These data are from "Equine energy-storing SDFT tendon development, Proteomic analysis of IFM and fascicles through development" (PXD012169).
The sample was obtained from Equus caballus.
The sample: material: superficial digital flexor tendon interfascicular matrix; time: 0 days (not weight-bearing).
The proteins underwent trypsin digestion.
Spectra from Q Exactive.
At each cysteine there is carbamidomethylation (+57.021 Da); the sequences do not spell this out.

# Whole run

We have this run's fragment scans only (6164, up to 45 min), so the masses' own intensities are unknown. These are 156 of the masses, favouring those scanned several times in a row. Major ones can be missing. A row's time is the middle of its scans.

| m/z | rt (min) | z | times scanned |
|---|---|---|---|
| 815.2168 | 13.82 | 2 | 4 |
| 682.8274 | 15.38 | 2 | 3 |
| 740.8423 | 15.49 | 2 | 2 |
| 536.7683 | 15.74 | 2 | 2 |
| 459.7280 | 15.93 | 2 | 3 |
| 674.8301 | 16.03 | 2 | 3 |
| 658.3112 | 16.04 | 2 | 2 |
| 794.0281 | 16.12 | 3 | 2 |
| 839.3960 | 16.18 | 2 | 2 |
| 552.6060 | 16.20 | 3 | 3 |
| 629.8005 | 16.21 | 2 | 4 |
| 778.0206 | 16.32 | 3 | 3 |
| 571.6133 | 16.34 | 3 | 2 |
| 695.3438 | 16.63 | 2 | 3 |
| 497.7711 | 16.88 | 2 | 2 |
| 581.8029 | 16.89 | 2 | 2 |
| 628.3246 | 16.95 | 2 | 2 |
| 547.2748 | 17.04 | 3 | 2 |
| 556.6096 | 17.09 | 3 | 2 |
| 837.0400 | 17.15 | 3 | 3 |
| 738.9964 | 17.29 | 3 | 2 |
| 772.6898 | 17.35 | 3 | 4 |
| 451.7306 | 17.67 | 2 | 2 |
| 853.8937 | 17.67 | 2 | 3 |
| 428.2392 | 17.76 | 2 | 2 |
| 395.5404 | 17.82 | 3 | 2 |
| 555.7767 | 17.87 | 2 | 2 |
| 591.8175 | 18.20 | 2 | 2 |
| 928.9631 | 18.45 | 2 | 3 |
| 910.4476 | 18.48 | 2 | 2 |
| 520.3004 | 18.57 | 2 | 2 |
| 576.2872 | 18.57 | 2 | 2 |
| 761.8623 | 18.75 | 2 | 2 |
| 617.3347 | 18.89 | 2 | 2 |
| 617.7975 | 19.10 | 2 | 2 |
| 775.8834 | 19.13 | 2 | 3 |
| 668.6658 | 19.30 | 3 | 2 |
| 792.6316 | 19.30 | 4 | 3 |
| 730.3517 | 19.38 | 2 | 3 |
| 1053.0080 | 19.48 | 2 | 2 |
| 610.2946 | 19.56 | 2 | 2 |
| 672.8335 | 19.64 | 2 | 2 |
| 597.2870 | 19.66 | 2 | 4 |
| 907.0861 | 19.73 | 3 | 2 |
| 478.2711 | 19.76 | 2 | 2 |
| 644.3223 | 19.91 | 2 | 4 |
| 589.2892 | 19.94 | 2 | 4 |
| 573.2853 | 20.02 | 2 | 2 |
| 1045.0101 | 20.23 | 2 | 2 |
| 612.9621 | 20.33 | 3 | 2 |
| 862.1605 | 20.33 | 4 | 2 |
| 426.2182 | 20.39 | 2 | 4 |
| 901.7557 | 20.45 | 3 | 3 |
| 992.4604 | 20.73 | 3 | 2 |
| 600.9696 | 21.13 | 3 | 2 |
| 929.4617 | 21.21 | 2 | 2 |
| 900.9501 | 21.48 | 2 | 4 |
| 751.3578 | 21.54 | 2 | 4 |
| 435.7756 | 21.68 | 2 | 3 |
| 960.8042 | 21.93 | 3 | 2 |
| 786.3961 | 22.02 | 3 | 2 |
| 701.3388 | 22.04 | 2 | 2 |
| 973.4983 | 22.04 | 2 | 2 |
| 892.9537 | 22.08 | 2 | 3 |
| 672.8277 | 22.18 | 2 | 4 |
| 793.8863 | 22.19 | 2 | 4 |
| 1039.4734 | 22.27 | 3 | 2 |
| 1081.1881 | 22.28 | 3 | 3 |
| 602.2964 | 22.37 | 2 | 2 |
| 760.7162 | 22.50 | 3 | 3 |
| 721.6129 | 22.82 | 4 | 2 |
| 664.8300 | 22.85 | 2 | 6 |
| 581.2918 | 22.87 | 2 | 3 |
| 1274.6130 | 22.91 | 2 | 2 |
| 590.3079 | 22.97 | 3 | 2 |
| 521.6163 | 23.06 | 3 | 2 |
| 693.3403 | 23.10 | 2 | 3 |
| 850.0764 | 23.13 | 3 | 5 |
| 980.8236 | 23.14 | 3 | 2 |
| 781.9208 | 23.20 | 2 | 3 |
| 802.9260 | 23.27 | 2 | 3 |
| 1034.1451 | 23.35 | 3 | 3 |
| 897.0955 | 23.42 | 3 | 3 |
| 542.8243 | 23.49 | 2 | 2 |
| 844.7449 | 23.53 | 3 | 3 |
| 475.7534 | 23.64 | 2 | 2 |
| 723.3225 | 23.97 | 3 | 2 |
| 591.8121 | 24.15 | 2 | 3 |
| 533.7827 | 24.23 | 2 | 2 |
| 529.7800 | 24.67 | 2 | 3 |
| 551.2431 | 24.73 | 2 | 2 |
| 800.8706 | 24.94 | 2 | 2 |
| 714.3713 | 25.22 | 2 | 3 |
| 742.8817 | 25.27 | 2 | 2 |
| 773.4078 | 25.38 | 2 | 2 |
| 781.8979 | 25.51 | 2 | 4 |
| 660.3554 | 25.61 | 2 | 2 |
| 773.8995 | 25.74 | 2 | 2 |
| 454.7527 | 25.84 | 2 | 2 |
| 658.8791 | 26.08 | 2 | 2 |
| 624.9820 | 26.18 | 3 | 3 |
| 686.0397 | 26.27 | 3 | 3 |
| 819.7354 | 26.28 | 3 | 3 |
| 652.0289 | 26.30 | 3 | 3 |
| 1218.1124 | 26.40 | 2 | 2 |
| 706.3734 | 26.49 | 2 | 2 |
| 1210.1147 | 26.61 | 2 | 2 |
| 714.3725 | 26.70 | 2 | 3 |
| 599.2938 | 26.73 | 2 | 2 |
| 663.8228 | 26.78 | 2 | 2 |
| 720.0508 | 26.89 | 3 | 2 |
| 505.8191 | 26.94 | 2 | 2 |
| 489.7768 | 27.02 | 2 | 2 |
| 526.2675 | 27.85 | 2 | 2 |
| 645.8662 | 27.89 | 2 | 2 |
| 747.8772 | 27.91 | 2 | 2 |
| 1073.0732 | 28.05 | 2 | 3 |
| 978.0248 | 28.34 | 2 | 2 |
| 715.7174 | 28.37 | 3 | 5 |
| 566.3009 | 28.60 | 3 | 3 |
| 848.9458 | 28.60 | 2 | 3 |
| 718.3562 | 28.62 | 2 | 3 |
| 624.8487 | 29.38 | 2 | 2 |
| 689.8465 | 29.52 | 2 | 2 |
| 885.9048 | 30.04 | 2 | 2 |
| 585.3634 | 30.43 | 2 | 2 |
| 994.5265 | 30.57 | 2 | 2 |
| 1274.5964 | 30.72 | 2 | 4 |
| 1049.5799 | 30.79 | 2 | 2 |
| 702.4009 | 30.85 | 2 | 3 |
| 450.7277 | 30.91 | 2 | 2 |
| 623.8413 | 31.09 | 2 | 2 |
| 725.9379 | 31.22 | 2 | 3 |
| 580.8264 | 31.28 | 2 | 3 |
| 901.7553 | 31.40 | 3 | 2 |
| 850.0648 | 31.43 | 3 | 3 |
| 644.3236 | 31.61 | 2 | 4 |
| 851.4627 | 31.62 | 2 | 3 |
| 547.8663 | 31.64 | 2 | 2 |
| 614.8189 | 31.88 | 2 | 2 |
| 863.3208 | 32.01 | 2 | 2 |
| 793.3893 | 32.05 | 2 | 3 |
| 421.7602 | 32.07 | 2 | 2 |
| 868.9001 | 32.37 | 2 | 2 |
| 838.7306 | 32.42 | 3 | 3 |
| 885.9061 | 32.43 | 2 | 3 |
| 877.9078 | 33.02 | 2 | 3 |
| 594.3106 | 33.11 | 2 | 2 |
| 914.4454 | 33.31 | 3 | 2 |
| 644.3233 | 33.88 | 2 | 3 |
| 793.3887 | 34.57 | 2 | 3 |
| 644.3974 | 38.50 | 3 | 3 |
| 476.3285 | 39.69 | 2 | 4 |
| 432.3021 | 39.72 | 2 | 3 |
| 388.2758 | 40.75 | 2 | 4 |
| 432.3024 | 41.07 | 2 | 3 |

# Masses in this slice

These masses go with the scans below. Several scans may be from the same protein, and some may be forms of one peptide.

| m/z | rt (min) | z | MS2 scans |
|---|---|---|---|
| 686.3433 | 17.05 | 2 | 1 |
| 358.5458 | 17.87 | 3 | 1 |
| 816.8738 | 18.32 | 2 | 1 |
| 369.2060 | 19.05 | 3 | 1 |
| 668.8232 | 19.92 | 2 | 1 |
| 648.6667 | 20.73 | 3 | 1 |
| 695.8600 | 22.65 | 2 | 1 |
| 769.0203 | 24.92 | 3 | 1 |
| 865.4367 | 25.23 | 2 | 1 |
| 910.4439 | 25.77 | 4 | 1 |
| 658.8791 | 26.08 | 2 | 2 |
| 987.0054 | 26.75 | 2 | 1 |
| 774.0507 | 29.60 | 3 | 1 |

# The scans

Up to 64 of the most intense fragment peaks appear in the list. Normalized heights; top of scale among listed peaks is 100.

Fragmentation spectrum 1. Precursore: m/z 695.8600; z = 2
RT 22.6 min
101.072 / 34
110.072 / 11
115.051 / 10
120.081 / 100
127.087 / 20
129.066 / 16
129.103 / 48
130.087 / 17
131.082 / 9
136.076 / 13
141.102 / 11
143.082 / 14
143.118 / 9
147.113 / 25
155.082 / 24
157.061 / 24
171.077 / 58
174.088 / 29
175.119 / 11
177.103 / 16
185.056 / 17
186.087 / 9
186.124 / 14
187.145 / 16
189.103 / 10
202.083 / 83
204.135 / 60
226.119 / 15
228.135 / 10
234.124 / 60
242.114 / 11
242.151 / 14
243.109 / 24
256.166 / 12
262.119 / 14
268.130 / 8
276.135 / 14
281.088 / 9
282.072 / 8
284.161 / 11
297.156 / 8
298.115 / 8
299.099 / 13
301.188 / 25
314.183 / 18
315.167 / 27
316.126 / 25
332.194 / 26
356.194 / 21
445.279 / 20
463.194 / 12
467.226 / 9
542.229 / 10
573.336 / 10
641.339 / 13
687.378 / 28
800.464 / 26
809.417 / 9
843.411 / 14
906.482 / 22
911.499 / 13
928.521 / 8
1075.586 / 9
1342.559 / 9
Identified fragments:
  101.072 imm(Q)
  120.081 imm(F)
  129.103 y1-H2O
  130.087 y1-NH3
  147.113 y1
  174.088 a2
  185.056 b2-NH3
  186.087 int. QG
  186.124 y2-H2O
  202.083 b2
  204.135 y2
  228.135 int. LN
  234.124 int. NF-CO
  242.151 int. QL
  243.109 int. NQ
  262.119 int. NF
  276.135 int. FQ
  298.115 b3-H2O
  299.099 b3-NH3
  314.183 y3-H2O
  315.167 y3-NH3
  316.126 b3
  332.194 y3
  356.194 int. QLN
  445.279 y4
  463.194 b4
  573.336 y5
  687.378 y6
  800.464 y7
  911.499 y8-NH3
  928.521 y8
  1075.586 y9
Shortlist:
* NSNFQLNQLQGK (confidence 0.99)

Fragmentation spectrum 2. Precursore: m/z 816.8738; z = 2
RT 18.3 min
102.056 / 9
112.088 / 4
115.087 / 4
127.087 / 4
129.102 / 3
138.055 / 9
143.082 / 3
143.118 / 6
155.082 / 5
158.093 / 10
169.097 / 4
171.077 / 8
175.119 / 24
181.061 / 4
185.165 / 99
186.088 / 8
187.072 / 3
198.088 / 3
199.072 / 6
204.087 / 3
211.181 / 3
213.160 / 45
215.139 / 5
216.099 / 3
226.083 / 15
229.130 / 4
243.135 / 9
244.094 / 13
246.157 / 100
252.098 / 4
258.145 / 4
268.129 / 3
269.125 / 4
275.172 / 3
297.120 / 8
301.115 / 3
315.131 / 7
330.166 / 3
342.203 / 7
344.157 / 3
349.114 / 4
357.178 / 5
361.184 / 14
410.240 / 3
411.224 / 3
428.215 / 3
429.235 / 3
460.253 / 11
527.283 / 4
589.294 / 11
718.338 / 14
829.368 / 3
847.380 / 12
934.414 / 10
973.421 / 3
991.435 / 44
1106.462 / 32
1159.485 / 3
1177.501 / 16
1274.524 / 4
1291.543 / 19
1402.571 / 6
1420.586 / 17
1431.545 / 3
Identified fragments:
  102.056 imm(E)
  112.088 imm(R-NH3)
  158.093 y1-NH3
  175.119 y1
  185.165 a2
  186.088 int. NA
  187.072 int. AD
  213.160 b2
  215.139 int. IE-CO
  216.099 int. EN-CO
  226.083 int. EN-H2O
  229.130 y2-NH3
  243.135 int. IE
  244.094 int. EN
  246.157 y2
  297.120 int. ENA-H2O
  301.115 int. NAD
  315.131 int. ENA
  342.203 b3
  344.157 y3-NH3
  357.178 int. IEN
  361.184 y3
  428.215 int. IENA
  460.253 y4
  527.283 b5
  589.294 y5
  718.338 y6
  829.368 y7-H2O
  847.380 y7
  934.414 y8
  973.421 y9-H2O
  991.435 y9
  1106.462 y10
  1159.485 y11-H2O
  1177.501 y11
  1274.524 y12-NH3
  1291.543 y12
  1402.571 y13-H2O
  1420.586 y13
Shortlist:
* VIENADGSEEEVDAR (confidence 0.99)

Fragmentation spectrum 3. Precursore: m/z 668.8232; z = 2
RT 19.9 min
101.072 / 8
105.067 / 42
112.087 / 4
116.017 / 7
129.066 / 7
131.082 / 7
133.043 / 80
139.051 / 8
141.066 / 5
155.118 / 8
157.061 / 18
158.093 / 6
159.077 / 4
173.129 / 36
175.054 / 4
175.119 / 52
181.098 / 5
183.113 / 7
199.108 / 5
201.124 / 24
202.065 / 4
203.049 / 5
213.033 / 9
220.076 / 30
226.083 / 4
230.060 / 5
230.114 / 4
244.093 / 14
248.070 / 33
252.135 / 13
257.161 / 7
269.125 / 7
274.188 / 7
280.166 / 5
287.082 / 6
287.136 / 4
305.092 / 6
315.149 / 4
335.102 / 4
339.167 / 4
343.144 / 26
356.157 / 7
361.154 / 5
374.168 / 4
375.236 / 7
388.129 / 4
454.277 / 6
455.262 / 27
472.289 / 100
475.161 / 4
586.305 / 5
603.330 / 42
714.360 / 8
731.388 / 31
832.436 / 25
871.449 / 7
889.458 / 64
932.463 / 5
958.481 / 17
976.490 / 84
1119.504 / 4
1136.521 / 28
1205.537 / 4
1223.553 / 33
Identified fragments:
  101.072 imm(Q)
  112.087 imm(R-NH3)
  131.082 int. GT-CO
  133.043 imm(C(cam))
  141.066 int. GT-H2O
  158.093 y1-NH3
  159.077 int. GT
  173.129 a2
  175.119 y1
  181.098 int. PT-H2O
  183.113 b2-H2O
  199.108 int. PT
  201.124 b2
  220.076 int. SC-CO
  230.060 int. SC-H2O
  230.114 int. TQ
  248.070 int. SC
  257.161 y2-NH3
  269.125 int. GTQ-H2O
  274.188 y2
  287.082 int. CSG-H2O
  287.136 int. GTQ
  305.092 int. CSG
  335.102 int. SCS
  343.144 b3-H2O
  361.154 b3
  374.168 int. SGTQ
  375.236 y3
  454.277 y4-H2O
  455.262 y4-NH3
  472.289 y4
  586.305 y5-NH3
  603.330 y5
  714.360 y6-NH3
  731.388 y6
  832.436 y7
  871.449 y8-H2O
  889.458 y8
  958.481 y9-H2O
  976.490 y9
  1119.504 y10-NH3
  1136.521 y10
  1205.537 y11-H2O
  1223.553 y11
Shortlist:
* ISCSGTQMPTVR (confidence 0.99)

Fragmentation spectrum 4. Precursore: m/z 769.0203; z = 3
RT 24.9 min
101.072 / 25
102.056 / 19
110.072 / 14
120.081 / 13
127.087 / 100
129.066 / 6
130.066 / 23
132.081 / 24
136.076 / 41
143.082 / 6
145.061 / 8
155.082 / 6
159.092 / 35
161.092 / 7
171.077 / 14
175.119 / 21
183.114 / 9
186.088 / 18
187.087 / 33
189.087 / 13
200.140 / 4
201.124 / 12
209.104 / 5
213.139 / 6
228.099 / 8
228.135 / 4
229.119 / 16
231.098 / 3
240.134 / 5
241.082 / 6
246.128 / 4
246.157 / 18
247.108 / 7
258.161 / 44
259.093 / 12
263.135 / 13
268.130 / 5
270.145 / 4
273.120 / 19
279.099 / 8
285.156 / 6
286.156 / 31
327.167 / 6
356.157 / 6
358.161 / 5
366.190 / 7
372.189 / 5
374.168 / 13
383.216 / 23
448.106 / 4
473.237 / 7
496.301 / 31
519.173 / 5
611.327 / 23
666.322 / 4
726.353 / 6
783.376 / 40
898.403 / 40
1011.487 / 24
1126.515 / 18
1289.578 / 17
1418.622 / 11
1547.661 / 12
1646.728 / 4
Identified fragments:
  101.072 imm(Q)
  102.056 imm(E)
  110.072 imm(H)
  136.076 imm(Y)
  145.061 int. SG
  159.092 imm(W)
  161.092 int. TS-CO
  171.077 int. TS-H2O
  175.119 y1
  186.088 int. GQ
  189.087 int. TS
  200.140 int. QV-CO
  201.124 int. VE-CO
  209.104 int. HA
  228.135 int. QV
  229.119 int. VE
  231.098 int. EE-CO
  241.082 int. EE-H2O
  246.157 y2
  258.161 a2
  259.093 int. EE
  273.120 int. SGQ
  279.099 int. YD
  285.156 int. GQV
  286.156 b2
  358.161 int. VEE
  366.190 y3-NH3
  372.189 int. SGQV
  374.168 int. TSGQ
  383.216 y3
  496.301 y4
  611.327 y5
  726.353 y6
  783.376 y7
  898.403 y8
  1011.487 y9
  1126.515 y10
  1289.578 y11
  1418.622 y12
  1547.661 y13
  1646.728 y14
Shortlist:
* VWTSGQVEEYDLDGDDIHAR (confidence 0.99)

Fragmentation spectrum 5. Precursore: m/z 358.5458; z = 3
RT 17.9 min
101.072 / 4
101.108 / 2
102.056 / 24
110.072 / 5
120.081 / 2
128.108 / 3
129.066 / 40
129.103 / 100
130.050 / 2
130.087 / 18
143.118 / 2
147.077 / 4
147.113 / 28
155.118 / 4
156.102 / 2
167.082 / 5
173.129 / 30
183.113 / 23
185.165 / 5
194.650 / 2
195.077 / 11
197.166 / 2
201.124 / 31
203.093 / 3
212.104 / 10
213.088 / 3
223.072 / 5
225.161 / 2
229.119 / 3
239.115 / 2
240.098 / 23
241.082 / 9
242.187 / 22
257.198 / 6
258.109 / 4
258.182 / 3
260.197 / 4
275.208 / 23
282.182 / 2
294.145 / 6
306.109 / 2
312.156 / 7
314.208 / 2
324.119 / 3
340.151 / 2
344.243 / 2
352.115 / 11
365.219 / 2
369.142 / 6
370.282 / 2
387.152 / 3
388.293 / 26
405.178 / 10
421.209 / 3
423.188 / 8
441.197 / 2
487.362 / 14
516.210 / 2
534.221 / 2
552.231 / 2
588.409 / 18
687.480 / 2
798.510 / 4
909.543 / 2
Identified fragments:
  101.072 imm(Q)
  101.108 imm(K)
  102.056 a1
  129.103 y1-H2O
  130.087 y1-NH3
  147.113 y1
  194.650 y3++
  240.098 b2-H2O
  241.082 b2-NH3
  257.198 y2-H2O
  258.109 b2
  258.182 y2-NH3
  275.208 y2
  314.208 int. TVL
  344.243 y6++
  369.142 b3-H2O
  370.282 y3-H2O
  387.152 b3
  388.293 y3
  487.362 y4
  588.409 y5
  687.480 y6
  798.510 y7-H2O
Shortlist:
* EQEVTVLKK (confidence 0.99)

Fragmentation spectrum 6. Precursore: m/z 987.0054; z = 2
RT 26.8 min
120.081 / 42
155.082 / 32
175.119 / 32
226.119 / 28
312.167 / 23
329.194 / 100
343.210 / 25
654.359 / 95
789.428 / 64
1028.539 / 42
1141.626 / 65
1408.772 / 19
Identified fragments:
  120.081 imm(F)
  155.082 int. GP
  175.119 y1
  226.119 int. GPA
  312.167 y3-NH3
  329.194 y3
  654.359 y6
  1028.539 y10
  1141.626 y11
  1408.772 y14
Shortlist:
* FDTGSGPAVLTSSVPVEPGR (confidence 0.90)

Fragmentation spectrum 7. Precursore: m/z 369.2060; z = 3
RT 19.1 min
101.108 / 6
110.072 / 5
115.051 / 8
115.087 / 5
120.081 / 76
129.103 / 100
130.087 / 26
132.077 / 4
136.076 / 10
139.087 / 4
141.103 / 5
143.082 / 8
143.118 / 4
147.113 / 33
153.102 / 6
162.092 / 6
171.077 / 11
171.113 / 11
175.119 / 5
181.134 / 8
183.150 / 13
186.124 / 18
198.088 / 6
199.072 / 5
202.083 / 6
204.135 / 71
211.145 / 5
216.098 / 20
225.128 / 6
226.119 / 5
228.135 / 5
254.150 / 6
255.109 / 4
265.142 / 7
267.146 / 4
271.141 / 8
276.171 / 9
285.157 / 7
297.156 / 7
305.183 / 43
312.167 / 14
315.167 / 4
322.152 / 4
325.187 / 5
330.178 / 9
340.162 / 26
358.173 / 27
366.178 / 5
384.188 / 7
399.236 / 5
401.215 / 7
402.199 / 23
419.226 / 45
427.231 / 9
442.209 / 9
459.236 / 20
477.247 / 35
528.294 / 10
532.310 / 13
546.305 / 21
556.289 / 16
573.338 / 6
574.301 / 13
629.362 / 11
Identified fragments:
  101.108 imm(K)
  115.051 int. GG
  120.081 imm(F)
  129.103 y1-H2O
  130.087 y1-NH3
  147.113 y1
  183.150 int. PL-CO
  186.124 y2-H2O
  198.088 int. NT-H2O
  202.083 int. GGS
  204.135 y2
  211.145 int. PL
  216.098 int. NT
  228.135 int. LN
  276.171 b2
  305.183 y3
  325.187 int. PLN
  330.178 int. KGGS
  401.215 b8++
  402.199 y4-NH3
  419.226 y4
  459.236 b5-H2O
  477.247 b5
  532.310 y5
  546.305 a6
  556.289 b6-H2O
  574.301 b6
  629.362 y6
Shortlist:
* FKGGSPLNTGK (confidence 0.99)

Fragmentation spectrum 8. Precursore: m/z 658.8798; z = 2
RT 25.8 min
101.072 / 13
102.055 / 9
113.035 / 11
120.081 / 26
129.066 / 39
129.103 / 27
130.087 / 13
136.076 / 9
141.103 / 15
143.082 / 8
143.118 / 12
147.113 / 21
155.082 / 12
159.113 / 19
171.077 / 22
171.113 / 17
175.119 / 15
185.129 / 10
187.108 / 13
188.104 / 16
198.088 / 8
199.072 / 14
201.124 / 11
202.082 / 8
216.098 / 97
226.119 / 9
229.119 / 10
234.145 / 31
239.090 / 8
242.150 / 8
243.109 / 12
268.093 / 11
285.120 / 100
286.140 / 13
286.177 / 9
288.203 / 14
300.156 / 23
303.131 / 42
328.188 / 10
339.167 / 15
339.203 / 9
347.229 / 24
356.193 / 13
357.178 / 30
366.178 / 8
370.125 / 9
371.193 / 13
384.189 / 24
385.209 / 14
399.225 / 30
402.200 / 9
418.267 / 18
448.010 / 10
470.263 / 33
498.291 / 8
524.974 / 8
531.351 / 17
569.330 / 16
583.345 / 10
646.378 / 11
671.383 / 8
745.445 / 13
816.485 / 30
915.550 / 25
Identified fragments:
  129.103 y1-H2O
  130.087 y1-NH3
  143.118 int. VA-CO
  147.113 y1
  159.113 int. SV-CO
  171.113 int. VA
  185.129 int. LA
  187.108 int. SV
  188.104 a2
  198.088 b2-H2O
  199.072 b2-NH3
  201.124 int. IS
  202.082 int. NS
  216.098 b2
  229.119 int. DL
  234.145 y2
  285.120 b3-H2O
  286.140 int. AVD
  286.177 int. SVV
  300.156 int. DLA
  303.131 b3
  328.188 int. VDL
  347.229 y3
  384.189 b4-H2O
  385.209 int. VAVD
  399.225 int. AVDL
  402.200 b4
  418.267 y4
  531.351 y5
  646.378 y6
  745.445 y7
  816.485 y8
  915.550 y9
Shortlist:
* TNSVVAVDLAISK (confidence 0.99)

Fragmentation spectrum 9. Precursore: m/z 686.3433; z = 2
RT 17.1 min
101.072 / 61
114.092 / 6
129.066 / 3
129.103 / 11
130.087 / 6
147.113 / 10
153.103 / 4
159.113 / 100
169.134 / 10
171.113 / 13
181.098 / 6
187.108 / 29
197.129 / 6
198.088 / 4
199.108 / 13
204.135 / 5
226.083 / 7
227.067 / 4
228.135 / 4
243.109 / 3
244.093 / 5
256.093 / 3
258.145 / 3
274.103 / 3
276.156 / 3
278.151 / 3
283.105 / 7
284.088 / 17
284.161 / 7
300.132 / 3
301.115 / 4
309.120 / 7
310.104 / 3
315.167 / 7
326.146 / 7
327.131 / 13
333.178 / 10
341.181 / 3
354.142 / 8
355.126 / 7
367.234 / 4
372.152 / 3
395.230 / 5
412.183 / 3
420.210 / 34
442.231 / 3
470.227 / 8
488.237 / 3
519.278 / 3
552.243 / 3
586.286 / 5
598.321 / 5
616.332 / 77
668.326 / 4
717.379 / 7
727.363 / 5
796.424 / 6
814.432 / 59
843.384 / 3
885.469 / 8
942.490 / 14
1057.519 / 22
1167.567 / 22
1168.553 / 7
Identified fragments:
  101.072 imm(Q)
  129.066 int. GA
  129.103 y1-H2O
  130.087 y1-NH3
  147.113 y1
  159.113 a2
  169.134 int. PV-CO
  171.113 int. PT-CO
  181.098 int. PT-H2O
  187.108 b2
  197.129 int. PV
  199.108 int. PT
  228.135 int. VQ
  244.093 int. QN[+0.9840]
  256.093 int. SGE-H2O
  258.145 y2-H2O
  274.103 int. SGE
  276.156 y2
  284.161 int. PVS
  301.115 int. QN[+0.9840]G
  315.167 b3
  333.178 y3
  341.181 int. PVSG
  372.152 int. QN[+0.9840]GA
  395.230 int. PTPV
  412.183 b4-H2O
  420.210 y4
  470.227 int. PVSGE
  519.278 y5
  598.321 y6-H2O
  616.332 y6
  717.379 y7
  796.424 y8-H2O
  814.432 y8
  885.469 y9
  942.490 y10
  1057.519 y11
  1167.567 y12-H2O
  1168.553 y12-NH3
Shortlist:
* SVQN[+0.9840]GAPTPVSGEK (confidence 0.99)

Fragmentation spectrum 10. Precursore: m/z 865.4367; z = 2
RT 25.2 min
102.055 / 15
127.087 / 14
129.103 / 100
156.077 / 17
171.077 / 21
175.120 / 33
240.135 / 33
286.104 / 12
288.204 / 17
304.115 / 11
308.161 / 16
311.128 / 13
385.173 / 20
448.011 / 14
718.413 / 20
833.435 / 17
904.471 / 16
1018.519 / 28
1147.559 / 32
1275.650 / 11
Identified fragments:
  102.055 imm(E)
  175.120 y1
  288.204 y2
  308.161 b3-H2O
  718.413 y6
  833.435 y7
  904.471 y8
  1018.519 y9
  1147.559 y10
  1275.650 y11
Shortlist:
* [-17.0265]-QTLEKENADLTSELR (confidence 0.99)

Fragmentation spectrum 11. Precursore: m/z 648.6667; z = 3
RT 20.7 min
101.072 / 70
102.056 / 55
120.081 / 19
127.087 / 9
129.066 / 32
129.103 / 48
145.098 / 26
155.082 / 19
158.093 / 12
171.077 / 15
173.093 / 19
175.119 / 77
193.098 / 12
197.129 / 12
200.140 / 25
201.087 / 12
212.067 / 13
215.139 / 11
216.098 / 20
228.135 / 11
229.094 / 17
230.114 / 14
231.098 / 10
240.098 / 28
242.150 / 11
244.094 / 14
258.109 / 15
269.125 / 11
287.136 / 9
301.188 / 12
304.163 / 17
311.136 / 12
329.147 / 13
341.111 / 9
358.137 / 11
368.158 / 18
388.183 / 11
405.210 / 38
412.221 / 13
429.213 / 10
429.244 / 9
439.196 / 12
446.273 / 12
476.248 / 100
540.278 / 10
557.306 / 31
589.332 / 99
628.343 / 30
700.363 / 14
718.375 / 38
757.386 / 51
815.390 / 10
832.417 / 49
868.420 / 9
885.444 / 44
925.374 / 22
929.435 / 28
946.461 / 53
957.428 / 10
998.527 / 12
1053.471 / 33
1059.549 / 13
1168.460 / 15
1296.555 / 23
Identified fragments:
  101.072 imm(Q)
  102.056 imm(E)
  145.098 int. AT-CO
  155.082 int. AT-H2O
  158.093 y1-NH3
  173.093 int. AT
  175.119 y1
  200.140 b2
  201.087 int. AE
  216.098 int. NE-CO
  228.135 int. LN
  229.094 int. NN
  230.114 y4-NH3++
  231.098 int. TE
  240.098 int. EQ-H2O
  242.150 int. QL
  244.094 int. NE
  258.109 int. EQ
  287.136 y2-NH3
  301.188 b3
  304.163 y2
  311.136 int. QAE-H2O
  329.147 int. QAE
  358.137 int. NNE
  388.183 y3-NH3
  405.210 y3
  412.221 b4-NH3
  429.213 int. ATQQ
  429.244 b4
  476.248 y4
  540.278 b5-NH3
  557.306 b5
  589.332 y5
  628.343 b6
  700.363 y6-H2O
  718.375 y6
  757.386 b7
  815.390 y7-NH3
  832.417 y7
  868.420 b8-NH3
  885.444 b8
  929.435 y8-NH3
  946.461 y8
  998.527 b9
  1059.549 y9
Shortlist:
* KATQQAEQLNNELATER (confidence 0.99)

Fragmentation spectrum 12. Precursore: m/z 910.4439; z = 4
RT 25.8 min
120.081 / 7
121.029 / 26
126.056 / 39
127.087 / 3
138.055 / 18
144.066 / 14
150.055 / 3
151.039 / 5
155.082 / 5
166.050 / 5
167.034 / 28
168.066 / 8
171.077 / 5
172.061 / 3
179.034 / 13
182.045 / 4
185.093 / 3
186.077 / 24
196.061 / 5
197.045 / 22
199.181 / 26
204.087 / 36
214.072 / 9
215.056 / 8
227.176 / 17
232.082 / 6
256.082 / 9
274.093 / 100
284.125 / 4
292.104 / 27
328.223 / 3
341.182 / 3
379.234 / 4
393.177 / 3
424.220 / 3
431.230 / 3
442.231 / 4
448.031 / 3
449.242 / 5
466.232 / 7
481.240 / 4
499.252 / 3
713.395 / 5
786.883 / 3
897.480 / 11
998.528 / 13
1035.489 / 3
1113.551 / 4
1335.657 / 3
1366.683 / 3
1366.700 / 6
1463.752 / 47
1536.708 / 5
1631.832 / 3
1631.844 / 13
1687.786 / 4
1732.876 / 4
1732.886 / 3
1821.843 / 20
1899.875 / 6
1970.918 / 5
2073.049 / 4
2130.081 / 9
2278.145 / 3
Identified fragments: no assignments
Shortlist: no confident match

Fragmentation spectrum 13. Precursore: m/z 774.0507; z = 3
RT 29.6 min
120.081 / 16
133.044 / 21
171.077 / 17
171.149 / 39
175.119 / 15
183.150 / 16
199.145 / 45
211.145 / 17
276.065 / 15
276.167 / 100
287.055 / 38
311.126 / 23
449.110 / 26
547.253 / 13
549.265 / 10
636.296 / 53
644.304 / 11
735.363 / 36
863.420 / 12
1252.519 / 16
Identified fragments:
  120.081 imm(F)
  133.044 imm(C(cam))
  171.149 a2
  175.119 y1
  183.150 int. PL-CO
  199.145 b2
  211.145 int. PL
  276.065 int. CD
  276.167 y2
  549.265 y5
  636.296 y6
  735.363 y7
  863.420 y8
  1252.519 y11
Shortlist:
* VVIGGFGDPLICDNQVSTGDTR (confidence 0.90)

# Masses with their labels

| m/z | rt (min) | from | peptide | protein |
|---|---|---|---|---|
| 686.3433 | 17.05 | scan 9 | SVQN[+0.9840]GAPTPVSGEK | COL6A3 |
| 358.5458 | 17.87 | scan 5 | EQEVTVLKK | MYH11 |
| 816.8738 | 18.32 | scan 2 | VIENADGSEEEVDAR | MYH11 |
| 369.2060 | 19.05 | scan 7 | FKGGSPLNTGK | COL6A3 |
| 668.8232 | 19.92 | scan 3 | ISCSGTQMPTVR | COL6A3 |
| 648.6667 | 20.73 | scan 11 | KATQQAEQLNNELATER | MYH11 |
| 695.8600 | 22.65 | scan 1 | NSNFQLNQLQGK | TF |
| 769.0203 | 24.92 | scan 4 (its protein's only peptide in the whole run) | VWTSGQVEEYDLDGDDIHAR | AQP1 (rests on one peptide) |
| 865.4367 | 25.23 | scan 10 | [-17.0265]-QTLEKENADLTSELR | MYH11 |
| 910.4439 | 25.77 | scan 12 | not assigned | - |
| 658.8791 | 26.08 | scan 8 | TNSVVAVDLAISK | NID1 |
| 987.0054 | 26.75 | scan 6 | FDTGSGPAVLTSSVPVEPGR | AGRN |
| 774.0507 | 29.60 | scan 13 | VVIGGFGDPLICDNQVSTGDTR | AGRN |

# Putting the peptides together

- Scans 2, 5, 10 and 11: 4 peptides of Myosin-11 (MYH11, A0A9L0RC69). These scans cover residues 1128-1136, 1182-1196, 1716-1732 and 1902-1916 of its 1927 residues.
- Scans 3, 7 and 9: 3 peptides of Collagen alpha-3(VI) chain (COL6A3, A0A5F5PTP6). These scans cover residues 1121-1134, 1614-1624 and 1981-1992 of its 3273 residues.
- Scans 6 and 13: 2 peptides of Agrin (AGRN, A0A3Q2I311). These scans cover residues 94-115 and 1437-1456 of its 2052 residues.